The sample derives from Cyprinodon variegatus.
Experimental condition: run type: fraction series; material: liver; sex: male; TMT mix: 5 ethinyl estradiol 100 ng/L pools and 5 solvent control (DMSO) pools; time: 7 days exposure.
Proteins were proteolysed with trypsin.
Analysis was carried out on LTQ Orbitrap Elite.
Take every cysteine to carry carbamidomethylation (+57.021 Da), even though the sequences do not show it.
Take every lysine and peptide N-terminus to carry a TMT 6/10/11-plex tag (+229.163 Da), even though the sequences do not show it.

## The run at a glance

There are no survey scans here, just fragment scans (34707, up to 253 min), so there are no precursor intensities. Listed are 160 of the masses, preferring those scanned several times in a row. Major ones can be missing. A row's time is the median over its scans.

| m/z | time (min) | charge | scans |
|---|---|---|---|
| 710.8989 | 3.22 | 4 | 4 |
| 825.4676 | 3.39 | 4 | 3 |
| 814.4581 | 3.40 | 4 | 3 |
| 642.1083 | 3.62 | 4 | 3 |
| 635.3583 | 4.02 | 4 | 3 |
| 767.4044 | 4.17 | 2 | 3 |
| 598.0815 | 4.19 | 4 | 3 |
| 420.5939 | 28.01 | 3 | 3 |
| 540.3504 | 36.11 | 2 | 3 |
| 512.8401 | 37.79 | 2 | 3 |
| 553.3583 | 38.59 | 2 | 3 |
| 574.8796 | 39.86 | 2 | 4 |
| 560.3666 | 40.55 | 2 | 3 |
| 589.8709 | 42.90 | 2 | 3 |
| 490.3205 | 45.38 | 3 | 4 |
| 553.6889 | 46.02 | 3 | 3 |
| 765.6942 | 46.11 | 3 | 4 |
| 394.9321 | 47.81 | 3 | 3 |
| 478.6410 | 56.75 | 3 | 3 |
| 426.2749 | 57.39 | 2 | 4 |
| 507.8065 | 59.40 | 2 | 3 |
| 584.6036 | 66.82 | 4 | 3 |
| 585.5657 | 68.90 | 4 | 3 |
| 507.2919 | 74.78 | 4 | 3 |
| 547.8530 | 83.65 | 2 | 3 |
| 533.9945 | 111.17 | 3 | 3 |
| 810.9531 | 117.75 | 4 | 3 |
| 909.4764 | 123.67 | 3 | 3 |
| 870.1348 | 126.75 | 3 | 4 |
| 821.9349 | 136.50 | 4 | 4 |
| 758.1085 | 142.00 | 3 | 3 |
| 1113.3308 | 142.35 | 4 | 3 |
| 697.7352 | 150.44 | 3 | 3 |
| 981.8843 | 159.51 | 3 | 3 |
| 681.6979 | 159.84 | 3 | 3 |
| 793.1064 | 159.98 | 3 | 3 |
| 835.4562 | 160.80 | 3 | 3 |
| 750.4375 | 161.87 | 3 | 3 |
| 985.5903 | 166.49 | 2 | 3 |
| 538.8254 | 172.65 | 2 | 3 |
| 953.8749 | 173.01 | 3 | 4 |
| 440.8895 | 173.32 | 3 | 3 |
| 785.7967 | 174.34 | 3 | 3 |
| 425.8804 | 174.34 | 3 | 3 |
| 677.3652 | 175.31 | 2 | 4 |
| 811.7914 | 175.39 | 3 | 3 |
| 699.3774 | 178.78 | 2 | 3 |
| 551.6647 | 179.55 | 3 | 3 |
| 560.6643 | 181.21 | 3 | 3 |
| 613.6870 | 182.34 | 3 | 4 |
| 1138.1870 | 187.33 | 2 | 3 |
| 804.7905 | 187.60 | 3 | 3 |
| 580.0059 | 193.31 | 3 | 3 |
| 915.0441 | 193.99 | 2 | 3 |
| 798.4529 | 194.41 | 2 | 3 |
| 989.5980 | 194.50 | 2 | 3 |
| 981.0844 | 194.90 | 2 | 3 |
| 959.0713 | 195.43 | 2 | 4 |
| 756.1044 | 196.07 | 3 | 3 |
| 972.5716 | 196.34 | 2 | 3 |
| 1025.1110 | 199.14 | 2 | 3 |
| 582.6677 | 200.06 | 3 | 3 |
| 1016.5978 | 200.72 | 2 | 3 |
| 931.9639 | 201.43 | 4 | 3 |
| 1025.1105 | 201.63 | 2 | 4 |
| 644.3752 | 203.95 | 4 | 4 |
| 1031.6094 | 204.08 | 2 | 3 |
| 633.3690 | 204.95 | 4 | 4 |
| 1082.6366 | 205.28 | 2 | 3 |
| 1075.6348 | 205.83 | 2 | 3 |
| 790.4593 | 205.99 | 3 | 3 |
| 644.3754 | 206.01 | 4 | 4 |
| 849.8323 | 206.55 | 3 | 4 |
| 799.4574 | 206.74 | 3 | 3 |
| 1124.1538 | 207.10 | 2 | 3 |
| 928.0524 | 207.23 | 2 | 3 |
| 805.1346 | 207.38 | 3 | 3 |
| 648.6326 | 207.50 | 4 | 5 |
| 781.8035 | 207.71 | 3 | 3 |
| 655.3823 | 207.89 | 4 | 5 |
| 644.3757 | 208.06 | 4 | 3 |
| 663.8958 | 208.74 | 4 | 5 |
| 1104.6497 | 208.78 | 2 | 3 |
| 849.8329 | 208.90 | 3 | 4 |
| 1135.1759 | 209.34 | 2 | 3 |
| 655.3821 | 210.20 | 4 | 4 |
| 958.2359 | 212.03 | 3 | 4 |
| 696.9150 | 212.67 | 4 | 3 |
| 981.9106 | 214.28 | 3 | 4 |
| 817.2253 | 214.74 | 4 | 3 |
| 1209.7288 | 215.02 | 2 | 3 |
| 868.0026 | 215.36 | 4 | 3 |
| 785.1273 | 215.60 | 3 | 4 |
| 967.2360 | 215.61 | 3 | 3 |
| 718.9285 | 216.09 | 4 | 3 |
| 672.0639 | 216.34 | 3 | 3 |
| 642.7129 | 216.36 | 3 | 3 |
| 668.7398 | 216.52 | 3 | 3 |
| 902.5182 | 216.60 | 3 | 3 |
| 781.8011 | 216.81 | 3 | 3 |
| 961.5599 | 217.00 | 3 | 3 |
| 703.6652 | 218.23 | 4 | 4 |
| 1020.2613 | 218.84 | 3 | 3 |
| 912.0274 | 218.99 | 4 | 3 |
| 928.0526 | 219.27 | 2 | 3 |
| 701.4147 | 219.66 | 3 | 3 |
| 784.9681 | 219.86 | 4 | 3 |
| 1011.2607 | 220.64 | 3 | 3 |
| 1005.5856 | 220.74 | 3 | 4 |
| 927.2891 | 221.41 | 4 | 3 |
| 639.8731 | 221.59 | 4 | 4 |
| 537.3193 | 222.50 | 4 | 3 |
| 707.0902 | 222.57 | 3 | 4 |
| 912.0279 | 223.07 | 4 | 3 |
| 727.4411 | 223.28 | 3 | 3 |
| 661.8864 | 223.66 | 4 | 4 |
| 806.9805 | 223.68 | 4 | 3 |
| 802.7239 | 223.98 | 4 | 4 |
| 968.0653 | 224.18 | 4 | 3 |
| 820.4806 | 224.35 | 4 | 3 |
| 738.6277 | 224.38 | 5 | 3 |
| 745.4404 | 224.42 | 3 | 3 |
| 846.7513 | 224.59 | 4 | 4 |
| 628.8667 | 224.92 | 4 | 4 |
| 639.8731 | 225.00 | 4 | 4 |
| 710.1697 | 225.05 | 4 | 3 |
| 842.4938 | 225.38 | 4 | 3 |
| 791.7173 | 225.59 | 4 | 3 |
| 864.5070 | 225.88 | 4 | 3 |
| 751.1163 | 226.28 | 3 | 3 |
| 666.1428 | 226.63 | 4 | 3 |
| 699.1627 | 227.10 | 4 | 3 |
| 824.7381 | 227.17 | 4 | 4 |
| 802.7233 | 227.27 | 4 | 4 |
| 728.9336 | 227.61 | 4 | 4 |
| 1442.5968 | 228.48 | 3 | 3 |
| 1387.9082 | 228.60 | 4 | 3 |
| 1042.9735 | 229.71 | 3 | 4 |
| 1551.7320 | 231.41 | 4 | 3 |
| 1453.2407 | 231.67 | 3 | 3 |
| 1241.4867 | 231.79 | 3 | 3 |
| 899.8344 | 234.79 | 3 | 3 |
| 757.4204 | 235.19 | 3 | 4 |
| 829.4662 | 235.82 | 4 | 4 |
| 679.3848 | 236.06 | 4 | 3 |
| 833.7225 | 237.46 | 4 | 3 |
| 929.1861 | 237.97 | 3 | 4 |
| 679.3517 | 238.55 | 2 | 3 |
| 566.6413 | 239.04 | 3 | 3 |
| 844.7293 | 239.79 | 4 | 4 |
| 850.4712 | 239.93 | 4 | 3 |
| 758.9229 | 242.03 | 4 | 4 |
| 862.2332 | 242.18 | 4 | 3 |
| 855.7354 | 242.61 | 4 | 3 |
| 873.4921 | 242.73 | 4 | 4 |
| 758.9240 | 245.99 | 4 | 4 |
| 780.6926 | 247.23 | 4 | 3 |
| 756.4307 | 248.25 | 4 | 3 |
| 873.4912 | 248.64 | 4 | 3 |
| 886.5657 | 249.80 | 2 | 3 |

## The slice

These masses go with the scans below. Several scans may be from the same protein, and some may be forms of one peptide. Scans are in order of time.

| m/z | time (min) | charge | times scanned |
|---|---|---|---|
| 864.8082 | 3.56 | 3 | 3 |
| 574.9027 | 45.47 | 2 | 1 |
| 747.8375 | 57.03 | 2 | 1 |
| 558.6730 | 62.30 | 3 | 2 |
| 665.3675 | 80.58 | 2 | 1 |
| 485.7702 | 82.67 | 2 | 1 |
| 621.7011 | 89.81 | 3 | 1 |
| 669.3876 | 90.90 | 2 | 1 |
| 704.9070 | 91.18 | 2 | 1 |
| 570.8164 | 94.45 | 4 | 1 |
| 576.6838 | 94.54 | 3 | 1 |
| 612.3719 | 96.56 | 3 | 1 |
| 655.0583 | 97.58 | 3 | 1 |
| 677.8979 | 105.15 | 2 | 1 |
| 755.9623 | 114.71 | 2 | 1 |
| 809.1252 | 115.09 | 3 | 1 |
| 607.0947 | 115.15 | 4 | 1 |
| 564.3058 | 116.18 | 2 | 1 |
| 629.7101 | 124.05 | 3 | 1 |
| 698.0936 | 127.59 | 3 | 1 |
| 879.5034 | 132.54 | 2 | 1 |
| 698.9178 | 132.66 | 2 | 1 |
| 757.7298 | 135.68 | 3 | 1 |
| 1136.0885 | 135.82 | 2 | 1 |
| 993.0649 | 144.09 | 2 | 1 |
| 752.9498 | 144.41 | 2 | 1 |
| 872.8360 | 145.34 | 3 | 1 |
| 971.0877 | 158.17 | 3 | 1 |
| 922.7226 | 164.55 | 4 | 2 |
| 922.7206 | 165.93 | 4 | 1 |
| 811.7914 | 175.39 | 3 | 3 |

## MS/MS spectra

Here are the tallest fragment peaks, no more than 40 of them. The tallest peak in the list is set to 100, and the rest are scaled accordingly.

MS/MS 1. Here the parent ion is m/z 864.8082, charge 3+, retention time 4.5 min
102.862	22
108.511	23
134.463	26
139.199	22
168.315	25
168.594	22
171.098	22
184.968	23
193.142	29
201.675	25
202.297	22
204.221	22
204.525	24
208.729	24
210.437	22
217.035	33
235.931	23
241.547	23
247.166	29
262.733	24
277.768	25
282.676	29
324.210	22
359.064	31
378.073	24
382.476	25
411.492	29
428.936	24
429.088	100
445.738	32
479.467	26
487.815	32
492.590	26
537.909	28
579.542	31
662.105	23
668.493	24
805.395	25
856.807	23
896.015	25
Likeliest peptide: no peptide assigned

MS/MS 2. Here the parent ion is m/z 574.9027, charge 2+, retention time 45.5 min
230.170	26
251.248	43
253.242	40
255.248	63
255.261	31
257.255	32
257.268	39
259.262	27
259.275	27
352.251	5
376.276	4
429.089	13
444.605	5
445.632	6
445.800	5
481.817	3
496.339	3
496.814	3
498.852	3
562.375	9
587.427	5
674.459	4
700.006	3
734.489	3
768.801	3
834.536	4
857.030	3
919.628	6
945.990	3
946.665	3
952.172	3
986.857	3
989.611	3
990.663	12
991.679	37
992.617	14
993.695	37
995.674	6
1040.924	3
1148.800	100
Likeliest peptide: unknown

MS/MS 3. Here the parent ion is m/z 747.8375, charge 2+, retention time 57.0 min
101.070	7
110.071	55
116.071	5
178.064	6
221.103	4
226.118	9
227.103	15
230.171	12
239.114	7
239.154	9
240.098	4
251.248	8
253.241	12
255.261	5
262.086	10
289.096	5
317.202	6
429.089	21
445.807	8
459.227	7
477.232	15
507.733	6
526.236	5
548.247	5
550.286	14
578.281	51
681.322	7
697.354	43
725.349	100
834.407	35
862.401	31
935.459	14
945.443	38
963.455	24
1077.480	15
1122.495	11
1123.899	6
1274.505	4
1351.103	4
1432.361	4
Likeliest peptide: SCTFHTCQQP (very strong, 99%)
Annotated peaks:
725.349 b4
110.071 imm(H)
578.281 b3
697.354 a4
945.443 b6-H2O
834.407 a5
862.401 b5
963.455 b6
477.232 b2
227.103 y2-NH3
550.286 a3
935.459 a6
230.171 cleaved tag
262.086 CT internal
226.118 y2-H2O
459.227 b2-H2O
239.114 HT internal
101.070 imm(Q)
317.202 b1
289.096 CQ internal
116.071 y1
221.103 HT-H2O internal

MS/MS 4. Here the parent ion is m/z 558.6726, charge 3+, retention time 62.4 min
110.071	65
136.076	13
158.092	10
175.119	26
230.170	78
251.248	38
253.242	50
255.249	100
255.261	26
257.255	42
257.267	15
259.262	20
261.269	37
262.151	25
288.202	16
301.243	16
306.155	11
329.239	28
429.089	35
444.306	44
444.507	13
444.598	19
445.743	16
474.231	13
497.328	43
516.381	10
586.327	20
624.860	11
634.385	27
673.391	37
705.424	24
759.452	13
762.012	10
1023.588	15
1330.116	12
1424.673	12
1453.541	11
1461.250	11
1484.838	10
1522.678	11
Likeliest peptide: VPAHAVVTRPEIR (very strong, 99%)
Annotated peaks:
230.170 cleaved tag
110.071 imm(H)
497.328 b3
673.391 y12^2
329.239 b1
634.385 b4
175.119 y1
705.424 b5
301.243 a1
288.202 y2
1023.588 y9-NH3
306.155 PAH internal
624.860 y11^2
158.092 y1-NH3

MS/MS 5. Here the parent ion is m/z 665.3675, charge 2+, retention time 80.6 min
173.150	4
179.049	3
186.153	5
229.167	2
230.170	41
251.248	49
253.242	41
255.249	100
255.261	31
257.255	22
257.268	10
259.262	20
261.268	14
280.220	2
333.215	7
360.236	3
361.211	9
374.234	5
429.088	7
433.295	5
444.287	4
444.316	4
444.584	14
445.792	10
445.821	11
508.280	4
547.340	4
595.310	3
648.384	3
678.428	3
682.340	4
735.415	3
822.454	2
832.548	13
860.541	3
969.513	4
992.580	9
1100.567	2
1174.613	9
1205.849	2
Likeliest peptide: MFSSTNGK (strong, 90%)
Annotated peaks:
230.170 cleaved tag
361.211 b1
333.215 a1
433.295 y2
969.513 y7
547.340 y3
682.340 b4
508.280 b2
648.384 y4
595.310 b3
735.415 y5
822.454 y6

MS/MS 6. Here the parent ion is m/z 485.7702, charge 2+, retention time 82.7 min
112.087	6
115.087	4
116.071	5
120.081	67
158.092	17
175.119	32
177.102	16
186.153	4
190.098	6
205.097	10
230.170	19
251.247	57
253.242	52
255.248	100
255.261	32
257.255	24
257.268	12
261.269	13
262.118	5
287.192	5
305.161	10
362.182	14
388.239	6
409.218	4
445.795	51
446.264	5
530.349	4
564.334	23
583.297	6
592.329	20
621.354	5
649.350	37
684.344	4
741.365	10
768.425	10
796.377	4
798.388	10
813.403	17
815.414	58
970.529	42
Likeliest peptide: GTGFGFR (very strong, 99%)
Annotated peaks:
120.081 imm(F)
970.529 parent
649.350 b5
175.119 y1
564.334 a4
592.329 b4
230.170 cleaved tag
158.092 y1-NH3
362.182 y3-NH3
305.161 y2-NH3
583.297 y5
112.087 imm(R-NH3)
388.239 b2
287.192 b1
621.354 a5
262.118 GFG internal
684.344 y6

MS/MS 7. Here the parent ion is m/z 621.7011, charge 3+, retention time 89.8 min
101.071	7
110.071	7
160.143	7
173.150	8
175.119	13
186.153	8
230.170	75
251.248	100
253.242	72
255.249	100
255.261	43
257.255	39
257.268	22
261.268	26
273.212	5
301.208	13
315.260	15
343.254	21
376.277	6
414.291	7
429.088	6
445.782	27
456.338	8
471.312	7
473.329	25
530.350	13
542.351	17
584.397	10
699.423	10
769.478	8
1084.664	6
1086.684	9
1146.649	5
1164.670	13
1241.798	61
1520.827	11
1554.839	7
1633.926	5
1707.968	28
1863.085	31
Likeliest peptide: ILQDQQTKFGAR (strong, 90%)
Annotated peaks:
230.170 cleaved tag
1863.085 parent
343.254 b1
315.260 a1
175.119 y1
1164.670 y8
1520.827 y11
584.397 b3
699.423 b4
456.338 b2
101.071 imm(Q)
1146.649 y8-H2O

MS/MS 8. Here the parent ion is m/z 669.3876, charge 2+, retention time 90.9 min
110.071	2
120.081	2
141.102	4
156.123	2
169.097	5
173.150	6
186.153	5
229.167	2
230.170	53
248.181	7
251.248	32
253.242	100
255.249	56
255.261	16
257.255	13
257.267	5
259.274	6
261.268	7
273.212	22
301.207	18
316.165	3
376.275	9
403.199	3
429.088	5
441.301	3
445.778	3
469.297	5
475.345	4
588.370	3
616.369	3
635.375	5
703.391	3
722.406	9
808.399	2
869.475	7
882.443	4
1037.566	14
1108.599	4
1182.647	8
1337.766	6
Likeliest peptide: APAFSCVK (very strong, 99%)
Annotated peaks:
230.170 cleaved tag
273.212 a1
301.207 b1
1037.566 y7
722.406 y4
376.275 y1
869.475 y5
1337.766 parent
635.375 y3
469.297 b3
475.345 y2
616.369 b4
316.165 PAF internal
403.199 PAFS internal
588.370 a4
703.391 b5
441.301 a3
120.081 imm(F)

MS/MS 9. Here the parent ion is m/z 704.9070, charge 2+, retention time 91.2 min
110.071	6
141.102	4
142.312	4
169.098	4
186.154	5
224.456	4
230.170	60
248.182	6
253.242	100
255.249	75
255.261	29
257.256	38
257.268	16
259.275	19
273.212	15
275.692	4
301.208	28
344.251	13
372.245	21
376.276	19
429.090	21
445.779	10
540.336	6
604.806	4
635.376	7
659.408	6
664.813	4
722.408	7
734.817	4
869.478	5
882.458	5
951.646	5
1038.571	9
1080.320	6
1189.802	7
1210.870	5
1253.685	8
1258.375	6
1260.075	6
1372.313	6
Compared with scan 8, this peptide measures about 71.04 Da heavier. The peaks in common include scan 8's b1, y1, y3, y4 and y5. Moved by the same mass: that scan's b3 to 540.336 (b4 here).
Likeliest peptide: AAPAFSCVK (very strong, 99%)
Annotated peaks:
230.170 cleaved tag
301.208 b1
372.245 b2
376.276 y1
273.212 a1
344.251 a2
635.376 y3
722.408 y4
540.336 b4
869.478 y5

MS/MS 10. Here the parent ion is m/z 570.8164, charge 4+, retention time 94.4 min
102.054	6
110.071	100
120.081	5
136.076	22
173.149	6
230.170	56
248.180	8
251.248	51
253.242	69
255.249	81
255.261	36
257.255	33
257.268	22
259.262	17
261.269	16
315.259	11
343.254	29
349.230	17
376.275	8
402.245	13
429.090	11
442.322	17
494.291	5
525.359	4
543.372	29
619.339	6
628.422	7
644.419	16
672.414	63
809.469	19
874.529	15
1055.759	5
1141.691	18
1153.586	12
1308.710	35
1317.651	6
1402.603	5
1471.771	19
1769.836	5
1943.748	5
Likeliest peptide: IVTEHYATFDKDNIR (very strong, 99%)
Annotated peaks:
110.071 imm(H)
672.414 b4
230.170 cleaved tag
1308.710 y9
543.372 b3
343.254 b1
136.076 imm(Y)
1471.771 y10
809.469 b5
442.322 b2
644.419 a4
874.529 y5
402.245 y3
315.259 a1
619.339 y8^2
102.054 imm(E)
120.081 imm(F)
525.359 b3-H2O

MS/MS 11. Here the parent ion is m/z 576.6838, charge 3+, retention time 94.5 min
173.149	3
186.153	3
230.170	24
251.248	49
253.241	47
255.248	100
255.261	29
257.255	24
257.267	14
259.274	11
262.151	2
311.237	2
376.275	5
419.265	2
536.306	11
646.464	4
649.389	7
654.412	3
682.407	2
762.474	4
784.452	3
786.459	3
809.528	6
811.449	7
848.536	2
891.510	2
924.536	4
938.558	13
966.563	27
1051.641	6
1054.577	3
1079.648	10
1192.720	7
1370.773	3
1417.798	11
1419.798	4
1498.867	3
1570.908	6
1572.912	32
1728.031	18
Likeliest peptide: SKYELLCK (very strong, 99%)
Annotated peaks:
966.563 b4
230.170 cleaved tag
1728.031 parent
536.306 y2
1079.648 b5
649.389 y3
809.528 a3
376.275 y1
762.474 y4
646.464 a2
1054.577 y6
419.265 b3^2
891.510 y5

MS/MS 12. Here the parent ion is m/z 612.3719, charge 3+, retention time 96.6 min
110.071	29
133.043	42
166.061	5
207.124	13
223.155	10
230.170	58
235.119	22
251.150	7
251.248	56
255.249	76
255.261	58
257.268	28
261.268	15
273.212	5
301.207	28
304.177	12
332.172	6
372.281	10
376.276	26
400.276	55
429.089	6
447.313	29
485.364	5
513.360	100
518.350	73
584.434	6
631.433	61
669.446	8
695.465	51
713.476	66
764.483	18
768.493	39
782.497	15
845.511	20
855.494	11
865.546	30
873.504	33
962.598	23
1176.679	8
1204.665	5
Likeliest peptide: AVIVTCPPHLAAK (very strong, 99%)
Annotated peaks:
513.360 b3
518.350 y3
713.476 b5
631.433 y4
230.170 cleaved tag
400.276 b2
695.465 b5-H2O
133.043 imm(C(cam))
768.493 y5
873.504 b6
865.546 y6
447.313 y2
110.071 imm(H)
301.207 b1
376.276 y1
962.598 y7
235.119 PH internal
845.511 a6
207.124 PH-CO internal
855.494 b6-H2O
223.155 HL-CO internal
372.281 a2
1176.679 a9
251.150 HL internal
332.172 PPH internal
1204.665 b9
273.212 a1
485.364 a3

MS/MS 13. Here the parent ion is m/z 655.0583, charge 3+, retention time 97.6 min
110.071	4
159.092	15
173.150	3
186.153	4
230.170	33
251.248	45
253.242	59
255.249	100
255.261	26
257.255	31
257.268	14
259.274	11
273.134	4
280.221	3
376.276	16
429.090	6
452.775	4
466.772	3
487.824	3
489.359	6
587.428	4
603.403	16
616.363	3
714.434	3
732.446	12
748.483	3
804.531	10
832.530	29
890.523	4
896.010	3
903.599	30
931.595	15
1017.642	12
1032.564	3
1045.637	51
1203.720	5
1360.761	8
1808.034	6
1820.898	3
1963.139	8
Likeliest peptide: KTSGVNWENLK (very strong, 99%)
Annotated peaks:
1045.637 b6
230.170 cleaved tag
903.599 a5
832.530 b4
376.276 y1
603.403 y3
931.595 b5
159.092 imm(W)
1017.642 a6
732.446 y4
804.531 a4
1360.761 b8
489.359 y2
587.428 b1
616.363 b7^2
1032.564 y6
714.434 y4-H2O

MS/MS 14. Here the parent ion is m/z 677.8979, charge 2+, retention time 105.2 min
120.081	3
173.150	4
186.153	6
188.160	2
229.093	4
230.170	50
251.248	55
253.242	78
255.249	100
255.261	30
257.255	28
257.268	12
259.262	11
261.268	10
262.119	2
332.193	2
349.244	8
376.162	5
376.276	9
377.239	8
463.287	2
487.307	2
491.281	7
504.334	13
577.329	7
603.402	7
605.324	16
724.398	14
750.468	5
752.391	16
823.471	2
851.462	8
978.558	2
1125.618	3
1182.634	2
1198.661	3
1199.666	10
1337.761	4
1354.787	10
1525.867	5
Likeliest peptide: FNNFVQK (very strong, 99%)
Annotated peaks:
230.170 cleaved tag
605.324 b3
752.391 b4
724.398 a4
504.334 y2
1354.787 parent
376.276 y1
349.244 a1
377.239 b1
851.462 b5
603.402 y3
577.329 a3
491.281 b2
750.468 y4
120.081 imm(F)
823.471 a5
978.558 y6
487.307 y2-NH3
463.287 a2

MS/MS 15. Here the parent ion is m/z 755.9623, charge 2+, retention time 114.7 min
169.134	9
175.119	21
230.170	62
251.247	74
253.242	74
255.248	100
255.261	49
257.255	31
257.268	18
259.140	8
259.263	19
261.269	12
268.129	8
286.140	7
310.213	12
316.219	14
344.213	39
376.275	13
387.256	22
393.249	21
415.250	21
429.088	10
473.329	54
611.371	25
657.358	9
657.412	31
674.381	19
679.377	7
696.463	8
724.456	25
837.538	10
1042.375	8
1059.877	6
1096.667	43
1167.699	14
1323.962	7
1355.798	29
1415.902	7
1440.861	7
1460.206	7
Likeliest peptide: NAPVIIPTSITR (very strong, 99%)
Annotated peaks:
230.170 cleaved tag
1096.667 y10
344.213 b1
611.371 b4
724.456 b5
387.256 a2
415.250 b2
175.119 y1
674.381 y6
1167.699 y11
316.219 a1
310.213 PVI internal
837.538 b6
657.358 y6-NH3
696.463 a5
259.140 y2-NH3
268.129 PTS-H2O internal
286.140 PTS internal

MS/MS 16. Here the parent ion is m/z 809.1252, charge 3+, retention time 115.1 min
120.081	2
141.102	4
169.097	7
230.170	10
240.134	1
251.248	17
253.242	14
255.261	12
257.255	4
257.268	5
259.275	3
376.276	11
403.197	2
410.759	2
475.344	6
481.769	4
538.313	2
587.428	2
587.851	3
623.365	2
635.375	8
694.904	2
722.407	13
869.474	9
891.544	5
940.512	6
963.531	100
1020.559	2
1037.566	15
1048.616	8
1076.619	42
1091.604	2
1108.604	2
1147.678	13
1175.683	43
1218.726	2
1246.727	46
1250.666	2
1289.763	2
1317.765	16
Against scan 9, the neutral mass is about 1016.55 Da heavier. Recurring here: scan 9's y1, y3, y4 and y5. Moved by the same mass: that scan's b1 to 1317.765 (b8 here).
Likeliest peptide: KCTDLVAAAPAFSCVK (very strong, 99%)
Annotated peaks:
963.531 b4
1246.727 b7
1175.683 b6
1076.619 b5
1317.765 b8
1037.566 y7
722.407 y4
376.276 y1
230.170 cleaved tag
869.474 y5
635.375 y3
169.097 AP internal
940.512 y6
475.344 y2
141.102 AP-CO internal
1289.763 a8
587.428 b1
120.081 imm(F)
694.904 b9^2
1218.726 a7
1108.604 y8
1250.666 y10
403.197 PAFS internal
240.134 AAP internal

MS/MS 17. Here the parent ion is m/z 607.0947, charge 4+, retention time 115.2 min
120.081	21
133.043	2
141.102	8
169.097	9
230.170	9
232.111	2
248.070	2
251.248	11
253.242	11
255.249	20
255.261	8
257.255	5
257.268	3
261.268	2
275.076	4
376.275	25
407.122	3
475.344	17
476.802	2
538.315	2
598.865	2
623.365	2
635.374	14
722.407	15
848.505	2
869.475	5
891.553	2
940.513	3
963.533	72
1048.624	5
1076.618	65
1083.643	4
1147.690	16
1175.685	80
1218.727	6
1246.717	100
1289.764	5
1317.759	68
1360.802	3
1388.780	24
Same neutral mass as scan 16, in a different charge state and at about the same time. Recurring here: that scan's b7, b8, y1, y2, y3, y4, y5 and y6.
Likeliest peptide: KCTDLVAAAPAFSCVK (very strong, 99%)
Annotated peaks:
1246.717 b7
1175.685 b6
963.533 b4
1317.759 b8
1076.618 b5
376.275 y1
120.081 imm(F)
475.344 y2
1147.690 a6
722.407 y4
635.374 y3
230.170 cleaved tag
169.097 AP internal
141.102 AP-CO internal
1218.727 a7
1048.624 a5
1289.764 a8
869.475 y5
940.513 y6
248.070 SC internal
133.043 imm(C(cam))
848.505 b3

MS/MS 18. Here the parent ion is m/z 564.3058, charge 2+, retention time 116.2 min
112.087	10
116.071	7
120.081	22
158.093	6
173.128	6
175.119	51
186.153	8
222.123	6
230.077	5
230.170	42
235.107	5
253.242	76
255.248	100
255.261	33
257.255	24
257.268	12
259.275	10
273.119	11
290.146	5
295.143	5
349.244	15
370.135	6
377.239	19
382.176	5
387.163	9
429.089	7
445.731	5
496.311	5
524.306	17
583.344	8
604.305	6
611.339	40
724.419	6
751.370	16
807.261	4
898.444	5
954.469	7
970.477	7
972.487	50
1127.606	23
Likeliest peptide: FFSLNDR (very strong, 99%)
Annotated peaks:
175.119 y1
230.170 cleaved tag
611.339 b3
1127.606 parent
120.081 imm(F)
377.239 b1
524.306 b2
751.370 y6
349.244 a1
273.119 y2-NH3
112.087 imm(R-NH3)
387.163 y3-NH3
583.344 a3
724.419 b4
158.093 y1-NH3
604.305 y5
496.311 a2
290.146 y2

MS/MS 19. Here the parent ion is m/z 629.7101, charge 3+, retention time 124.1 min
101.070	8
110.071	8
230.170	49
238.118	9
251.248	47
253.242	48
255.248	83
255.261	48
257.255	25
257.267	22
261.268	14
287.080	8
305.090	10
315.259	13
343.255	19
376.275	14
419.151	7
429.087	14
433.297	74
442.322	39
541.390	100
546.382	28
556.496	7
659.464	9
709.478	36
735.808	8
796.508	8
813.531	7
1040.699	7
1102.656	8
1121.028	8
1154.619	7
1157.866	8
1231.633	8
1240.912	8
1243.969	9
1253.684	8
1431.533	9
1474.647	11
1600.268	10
Likeliest peptide: IVVPASQCGSLIGK (weak, 50%); LVVPASQCGSLIGK (weak, 50%)
The I/L forms fit the peaks equally well.
Annotated peaks for the leading candidate:
541.390 b3
433.297 y2
230.170 cleaved tag
442.322 b2
709.478 b5
546.382 y3
343.255 b1
376.275 y1
315.259 a1
305.090 CGS internal
659.464 y4
101.070 imm(Q)
287.080 CGS-H2O internal
796.508 b6

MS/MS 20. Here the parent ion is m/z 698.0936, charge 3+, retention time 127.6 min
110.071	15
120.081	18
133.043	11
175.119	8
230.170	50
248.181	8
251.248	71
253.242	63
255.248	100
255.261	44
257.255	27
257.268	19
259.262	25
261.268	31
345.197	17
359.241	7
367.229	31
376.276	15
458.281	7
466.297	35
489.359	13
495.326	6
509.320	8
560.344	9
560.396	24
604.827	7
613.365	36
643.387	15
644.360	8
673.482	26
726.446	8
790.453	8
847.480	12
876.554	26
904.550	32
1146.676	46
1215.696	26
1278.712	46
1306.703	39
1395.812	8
Likeliest peptide: KESTLECIIAIK (very strong, 99%)
Annotated peaks:
230.170 cleaved tag
1146.676 b6
1278.712 a7
1306.703 b7
904.550 b4
876.554 a4
673.482 y4
560.396 y3
376.276 y1
489.359 y2
133.043 imm(C(cam))
509.320 b5^2
Probably mixed in: HVFITGCDSGFGNLLAR (3+), giving y1 175.119, y3 359.241, b2 466.297, b3 613.365, y6 643.387, b4 726.446, y7 790.453, y8 847.480

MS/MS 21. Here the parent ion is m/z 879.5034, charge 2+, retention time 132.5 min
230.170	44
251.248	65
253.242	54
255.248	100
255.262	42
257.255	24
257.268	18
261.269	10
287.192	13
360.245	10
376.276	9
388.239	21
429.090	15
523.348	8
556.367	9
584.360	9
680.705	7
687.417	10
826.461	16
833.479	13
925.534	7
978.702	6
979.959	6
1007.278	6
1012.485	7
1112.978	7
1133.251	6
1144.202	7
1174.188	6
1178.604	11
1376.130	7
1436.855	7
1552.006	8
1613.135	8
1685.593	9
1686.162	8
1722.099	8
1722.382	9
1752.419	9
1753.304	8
Likeliest peptide: GTPVQNVYFFK (very strong, 99%)
Annotated peaks:
230.170 cleaved tag
388.239 b2
826.461 b6
833.479 y4
287.192 b1
360.245 a2
584.360 b4
376.276 y1
556.367 a4
523.348 y2
925.534 b7

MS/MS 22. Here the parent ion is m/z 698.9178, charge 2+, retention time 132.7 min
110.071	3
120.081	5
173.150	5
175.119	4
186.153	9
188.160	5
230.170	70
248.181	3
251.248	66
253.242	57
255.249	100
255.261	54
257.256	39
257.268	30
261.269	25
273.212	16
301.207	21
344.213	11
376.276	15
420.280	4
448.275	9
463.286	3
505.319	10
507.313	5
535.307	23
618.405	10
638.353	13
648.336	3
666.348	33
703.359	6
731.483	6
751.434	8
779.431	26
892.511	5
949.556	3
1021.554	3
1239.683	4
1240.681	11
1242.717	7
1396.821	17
Likeliest peptide: AFSMIIEK (very strong, 99%)
Annotated peaks:
230.170 cleaved tag
666.348 b4
779.431 b5
535.307 b3
301.207 b1
1396.821 parent
273.212 a1
376.276 y1
638.353 a4
618.405 y3
505.319 y2
448.275 b2
751.434 a5
731.483 y4
507.313 a3
892.511 b6
120.081 imm(F)
420.280 a2
949.556 y6
1021.554 b7
648.336 b4-H2O

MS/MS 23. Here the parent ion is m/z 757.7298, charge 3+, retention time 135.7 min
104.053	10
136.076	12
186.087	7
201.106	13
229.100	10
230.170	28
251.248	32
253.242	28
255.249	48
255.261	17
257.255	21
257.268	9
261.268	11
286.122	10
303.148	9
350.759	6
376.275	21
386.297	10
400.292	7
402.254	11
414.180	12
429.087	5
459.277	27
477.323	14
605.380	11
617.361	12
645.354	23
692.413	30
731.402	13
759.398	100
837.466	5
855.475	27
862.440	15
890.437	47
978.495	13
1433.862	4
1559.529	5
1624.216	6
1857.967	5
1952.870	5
Likeliest peptide: TAGWNMPMGQIYSQTK (very strong, 99%)
Annotated peaks:
759.398 b5
890.437 b6
692.413 y4
230.170 cleaved tag
459.277 b3
855.475 y5
645.354 b4
376.275 y1
862.440 a6
477.323 y2
201.106 MP-CO internal
731.402 a5
414.180 PMGQ internal
136.076 imm(Y)
617.361 a4
605.380 y3
402.254 b2
229.100 MP internal
104.053 imm(M)
286.122 PMG internal
186.087 GQ internal
837.466 y5-H2O

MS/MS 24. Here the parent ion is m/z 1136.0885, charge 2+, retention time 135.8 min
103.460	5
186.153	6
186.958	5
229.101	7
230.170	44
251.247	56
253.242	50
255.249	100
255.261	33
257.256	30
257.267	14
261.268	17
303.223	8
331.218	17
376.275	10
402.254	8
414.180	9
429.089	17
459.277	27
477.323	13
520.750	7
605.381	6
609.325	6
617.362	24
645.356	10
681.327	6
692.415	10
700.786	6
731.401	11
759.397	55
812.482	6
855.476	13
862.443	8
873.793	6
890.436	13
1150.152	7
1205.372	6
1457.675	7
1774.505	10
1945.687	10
Same neutral mass as scan 23, in a different charge state and at about the same time. Shared peaks include scan 23's b4, b5, b6, y1, y2, y3, y4 and y5.
Likeliest peptide: TAGWNMPMGQIYSQTK (very strong, 99%)
Annotated peaks:
759.397 b5
230.170 cleaved tag
459.277 b3
617.362 a4
331.218 b1
890.436 b6
477.323 y2
855.476 y5
731.401 a5
692.415 y4
376.275 y1
645.356 b4
414.180 PMGQ internal
402.254 b2
303.223 a1
862.443 a6
605.381 y3

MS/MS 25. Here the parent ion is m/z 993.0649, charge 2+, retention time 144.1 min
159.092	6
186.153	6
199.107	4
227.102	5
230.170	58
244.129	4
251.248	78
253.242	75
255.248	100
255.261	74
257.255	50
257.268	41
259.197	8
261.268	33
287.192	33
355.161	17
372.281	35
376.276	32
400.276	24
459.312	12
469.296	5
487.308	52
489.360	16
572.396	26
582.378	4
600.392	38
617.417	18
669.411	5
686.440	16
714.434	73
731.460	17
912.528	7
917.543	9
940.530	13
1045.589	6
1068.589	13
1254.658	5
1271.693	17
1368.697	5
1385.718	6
Likeliest peptide: GISLNPEQWNQLK (very strong, 99%)
Annotated peaks:
714.434 b5
230.170 cleaved tag
487.308 b3
600.392 b4
372.281 a2
287.192 b1
376.276 y1
572.396 a4
400.276 b2
617.417 y3
1271.693 y8
355.161 PEQ internal
731.460 y4
489.360 y2
686.440 a5
940.530 b7
1068.589 b8
459.312 a3
917.543 y5
259.197 a1
912.528 a7
159.092 imm(W)
1254.658 b9
227.102 PE internal
469.296 b3-H2O
199.107 PE-CO internal
582.378 b4-H2O

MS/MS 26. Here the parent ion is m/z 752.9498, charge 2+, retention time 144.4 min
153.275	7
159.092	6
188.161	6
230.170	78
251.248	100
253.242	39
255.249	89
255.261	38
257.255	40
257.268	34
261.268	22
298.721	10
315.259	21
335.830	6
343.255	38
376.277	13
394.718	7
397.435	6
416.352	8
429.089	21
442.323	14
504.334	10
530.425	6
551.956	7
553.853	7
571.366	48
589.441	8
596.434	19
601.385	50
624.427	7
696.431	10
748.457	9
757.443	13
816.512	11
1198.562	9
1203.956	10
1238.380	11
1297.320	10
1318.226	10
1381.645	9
Likeliest peptide: LVEWFPQK (very strong, 98%)
Annotated peaks:
230.170 cleaved tag
601.385 y3
571.366 b3
343.255 b1
315.259 a1
442.323 b2
757.443 b4
376.277 y1
504.334 y2
748.457 y4
159.092 imm(W)

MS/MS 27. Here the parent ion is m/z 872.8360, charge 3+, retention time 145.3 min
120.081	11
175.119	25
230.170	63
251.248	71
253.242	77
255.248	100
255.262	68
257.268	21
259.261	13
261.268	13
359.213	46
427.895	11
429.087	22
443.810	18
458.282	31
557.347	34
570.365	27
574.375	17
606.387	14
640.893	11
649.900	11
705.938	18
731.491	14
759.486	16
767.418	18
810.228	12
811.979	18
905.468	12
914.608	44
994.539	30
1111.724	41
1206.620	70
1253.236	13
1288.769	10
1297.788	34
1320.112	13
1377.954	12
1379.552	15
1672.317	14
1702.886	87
Likeliest peptide: EVVKPQASLPDVQGFQFLR (very strong, 99%)
Annotated peaks:
1702.886 y15
1206.620 y10
230.170 cleaved tag
359.213 b1
914.608 b4
1297.788 b8
557.347 b3
458.282 b2
994.539 y8
570.365 b6^2
175.119 y1
811.979 b11^2
705.938 b9^2
767.418 y6
120.081 imm(F)

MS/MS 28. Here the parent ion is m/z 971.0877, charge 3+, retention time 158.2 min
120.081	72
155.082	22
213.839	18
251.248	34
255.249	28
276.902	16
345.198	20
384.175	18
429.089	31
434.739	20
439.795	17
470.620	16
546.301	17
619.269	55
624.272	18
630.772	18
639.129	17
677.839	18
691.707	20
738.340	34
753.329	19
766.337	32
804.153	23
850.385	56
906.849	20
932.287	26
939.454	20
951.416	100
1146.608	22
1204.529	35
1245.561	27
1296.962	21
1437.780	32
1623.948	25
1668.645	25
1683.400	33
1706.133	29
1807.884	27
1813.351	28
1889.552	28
Likeliest peptide: DCNFANFFSSGCAPGAEPSSPFCR (strong, 90%)
Annotated peaks:
951.416 b6
120.081 imm(F)
850.385 y7
619.269 b3
1204.529 y11
738.340 a4
766.337 b4
1245.561 b8
345.198 b1
753.329 y6

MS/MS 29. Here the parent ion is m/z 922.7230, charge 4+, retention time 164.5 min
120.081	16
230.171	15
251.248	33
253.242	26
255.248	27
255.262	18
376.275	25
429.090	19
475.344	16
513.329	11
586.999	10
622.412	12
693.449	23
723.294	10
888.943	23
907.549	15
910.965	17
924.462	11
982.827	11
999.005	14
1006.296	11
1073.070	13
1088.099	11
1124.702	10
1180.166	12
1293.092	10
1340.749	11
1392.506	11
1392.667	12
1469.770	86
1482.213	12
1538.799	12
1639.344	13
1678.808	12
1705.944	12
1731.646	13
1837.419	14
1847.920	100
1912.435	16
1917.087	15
Likeliest peptide: SQKEPYYDYSGAFQCLAEGAGDVAFVK (strong, 90%)
Annotated peaks:
1847.920 b12
1469.770 b8
376.275 y1
888.943 b11^2
693.449 y4
120.081 imm(F)
475.344 y2
230.171 cleaved tag
907.549 y6
622.412 y3
924.462 b12^2

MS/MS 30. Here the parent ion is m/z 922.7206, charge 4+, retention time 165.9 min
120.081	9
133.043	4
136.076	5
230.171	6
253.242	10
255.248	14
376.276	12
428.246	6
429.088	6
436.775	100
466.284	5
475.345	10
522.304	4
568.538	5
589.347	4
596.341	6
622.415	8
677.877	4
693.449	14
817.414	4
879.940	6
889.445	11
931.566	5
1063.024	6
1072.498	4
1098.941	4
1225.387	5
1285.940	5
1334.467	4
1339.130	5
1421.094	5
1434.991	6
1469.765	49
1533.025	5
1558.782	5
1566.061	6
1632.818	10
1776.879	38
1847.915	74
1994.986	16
Same precursor as scan 29. The peaks in common include that scan's b8, b12, y1, y2, y3 and y4.
Likeliest peptide: SQKEPYYDYSGAFQCLAEGAGDVAFVK (strong, 90%)
Annotated peaks:
1847.915 b12
1469.765 b8
1776.879 b11
1994.986 b13
693.449 y4
376.276 y1
475.345 y2
1632.818 b9
120.081 imm(F)
622.415 y3
596.341 b6^2
230.171 cleaved tag
879.940 b11-H2O^2
931.566 b4
466.284 b4^2
136.076 imm(Y)
133.043 imm(C(cam))
677.877 b7^2

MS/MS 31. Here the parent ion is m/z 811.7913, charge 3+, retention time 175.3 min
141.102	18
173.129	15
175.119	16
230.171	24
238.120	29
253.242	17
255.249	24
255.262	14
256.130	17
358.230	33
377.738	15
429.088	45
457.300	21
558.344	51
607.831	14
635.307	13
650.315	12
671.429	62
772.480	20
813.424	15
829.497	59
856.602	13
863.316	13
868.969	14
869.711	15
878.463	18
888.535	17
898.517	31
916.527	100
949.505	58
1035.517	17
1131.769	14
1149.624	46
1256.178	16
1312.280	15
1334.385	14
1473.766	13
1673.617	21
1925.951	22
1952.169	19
Likeliest peptide: QVTITGSPASISLAEYLINAR (very strong, 99%)
Annotated peaks:
916.527 b7
671.429 b4
829.497 b6
949.505 y8
558.344 b3
1149.624 y10
358.230 b1
898.517 b7-H2O
238.120 SPA-H2O internal
230.171 cleaved tag
457.300 b2
772.480 b5
878.463 y7
888.535 a7
256.130 SPA internal
175.119 y1

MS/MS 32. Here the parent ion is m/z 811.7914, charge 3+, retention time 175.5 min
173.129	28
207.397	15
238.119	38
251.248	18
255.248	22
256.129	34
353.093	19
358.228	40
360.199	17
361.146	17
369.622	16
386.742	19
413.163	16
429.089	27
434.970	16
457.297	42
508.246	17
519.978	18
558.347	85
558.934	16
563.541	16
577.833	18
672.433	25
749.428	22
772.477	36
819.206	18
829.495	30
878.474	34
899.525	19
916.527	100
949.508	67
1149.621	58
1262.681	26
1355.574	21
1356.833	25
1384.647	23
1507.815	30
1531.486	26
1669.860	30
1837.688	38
The same precursor as scan 31 and at about the same time. Recurring here: that scan's b2, b3, b5, b6, b7, y7, y8 and y10.
Likeliest peptide: QVTITGSPASISLAEYLINAR (very strong, 99%)
Annotated peaks:
916.527 b7
558.347 b3
949.508 y8
1149.621 y10
457.297 b2
358.228 b1
238.119 SPA-H2O internal
772.477 b5
878.474 y7
256.129 SPA internal
829.495 b6
749.428 y6
360.199 y3

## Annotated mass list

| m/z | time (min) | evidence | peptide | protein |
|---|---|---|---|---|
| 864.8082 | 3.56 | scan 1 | unknown | - |
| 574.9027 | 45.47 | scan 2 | unknown | - |
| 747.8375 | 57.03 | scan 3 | SCTFHTCQQP | Serotransferrin (A0A3Q2DRA0) |
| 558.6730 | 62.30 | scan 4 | VPAHAVVTRPEIR | Serotransferrin (A0A3Q2DRA0) |
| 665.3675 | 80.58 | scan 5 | MFSSTNGK | Serotransferrin (A0A3Q2DRA0) |
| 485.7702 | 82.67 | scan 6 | GTGFGFR | Serotransferrin (A0A3Q2DRA0) |
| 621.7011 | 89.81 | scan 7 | ILQDQQTKFGAR | Serotransferrin (A0A3Q2DRA0) |
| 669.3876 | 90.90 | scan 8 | APAFSCVK | Serotransferrin (A0A3Q2DRA0) |
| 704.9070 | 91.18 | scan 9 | AAPAFSCVK | Serotransferrin (A0A3Q2DRA0) |
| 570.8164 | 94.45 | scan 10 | IVTEHYATFDKDNIR | Cytochrome P450 1A (A0A3Q2CQH2) |
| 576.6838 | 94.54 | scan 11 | SKYELLCK | Serotransferrin (A0A3Q2DRA0) |
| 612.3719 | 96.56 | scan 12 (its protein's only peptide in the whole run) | AVIVTCPPHLAAK | Amine oxidase (A0A3Q2EA73) (rests on one peptide) |
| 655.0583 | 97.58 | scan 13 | KTSGVNWENLK | Serotransferrin (A0A3Q2DRA0) |
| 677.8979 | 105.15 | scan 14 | FNNFVQK | Cytochrome P450 1A (A0A3Q2CQH2) |
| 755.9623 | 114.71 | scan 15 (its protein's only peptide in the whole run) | NAPVIIPTSITR | Alpha-2-macroglobulin bait region domain-containing protein (A0A3Q2CHU6) (rests on one peptide) |
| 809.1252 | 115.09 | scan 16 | KCTDLVAAAPAFSCVK | Serotransferrin (A0A3Q2DRA0) |
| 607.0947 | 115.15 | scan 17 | KCTDLVAAAPAFSCVK | Serotransferrin (A0A3Q2DRA0) |
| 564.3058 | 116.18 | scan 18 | FFSLNDR | Cytochrome P450 1A (A0A3Q2CQH2) |
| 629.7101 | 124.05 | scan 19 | IVVPASQCGSLIGK (I or L uncertain) | Poly(rC) binding protein 2 (A0A3Q2CRI1) |
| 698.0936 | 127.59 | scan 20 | KESTLECIIAIK | Serotransferrin (A0A3Q2DRA0) |
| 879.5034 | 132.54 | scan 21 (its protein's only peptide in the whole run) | GTPVQNVYFFK | Vitronectin b (A0A3Q2CYT4) (rests on one peptide) |
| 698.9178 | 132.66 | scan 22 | AFSMIIEK | Poly(rC) binding protein 2 (A0A3Q2CRI1) |
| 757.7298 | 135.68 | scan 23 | TAGWNMPMGQIYSQTK | Serotransferrin (A0A3Q2DRA0) |
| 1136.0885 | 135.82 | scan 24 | TAGWNMPMGQIYSQTK | Serotransferrin (A0A3Q2DRA0) |
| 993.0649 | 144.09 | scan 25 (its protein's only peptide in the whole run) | GISLNPEQWNQLK | Activated RNA polymerase II transcriptional coactivator p15 (A0A3Q2GQN5) (rests on one peptide) |
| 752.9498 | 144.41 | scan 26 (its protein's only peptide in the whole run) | LVEWFPQK | UDP-glucuronosyltransferase (A0A3Q2G0J2) (rests on one peptide) |
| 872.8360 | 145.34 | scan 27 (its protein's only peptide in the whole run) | EVVKPQASLPDVQGFQFLR | Zgc:110239 (A0A3Q2C7M5) (rests on one peptide) |
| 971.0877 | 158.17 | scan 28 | DCNFANFFSSGCAPGAEPSSPFCR | Serotransferrin (A0A3Q2DRA0) |
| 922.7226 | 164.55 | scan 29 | SQKEPYYDYSGAFQCLAEGAGDVAFVK | Serotransferrin (A0A3Q2DRA0) |
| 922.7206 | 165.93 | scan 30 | SQKEPYYDYSGAFQCLAEGAGDVAFVK | Serotransferrin (A0A3Q2DRA0) |
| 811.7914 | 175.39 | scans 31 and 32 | QVTITGSPASISLAEYLINAR | Poly(rC) binding protein 2 (A0A3Q2CRI1) |

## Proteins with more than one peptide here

- Scans 3, 4, 5, 6, 7, 8, 9, 11, 13, 16, 17, 20, 23, 24, 28, 29 and 30: 14 peptides of Serotransferrin (A0A3Q2DRA0). These scans cover residues 36-63, 112-118, 192-218, 228-235, 437-447, 459-498, 589-601, 607-618, 625-632 and 680-689 of its 689 residues.
- Scans 10, 14 and 18: 3 peptides of Cytochrome P450 1A (A0A3Q2CQH2). These scans cover residues 256-284 of its 521 residues.
- Scans 19, 22, 31 and 32: 3 peptides of Poly(rC) binding protein 2 (A0A3Q2CRI1). These scans cover residues 71-78, 102-115 and 286-306 of its 317 residues.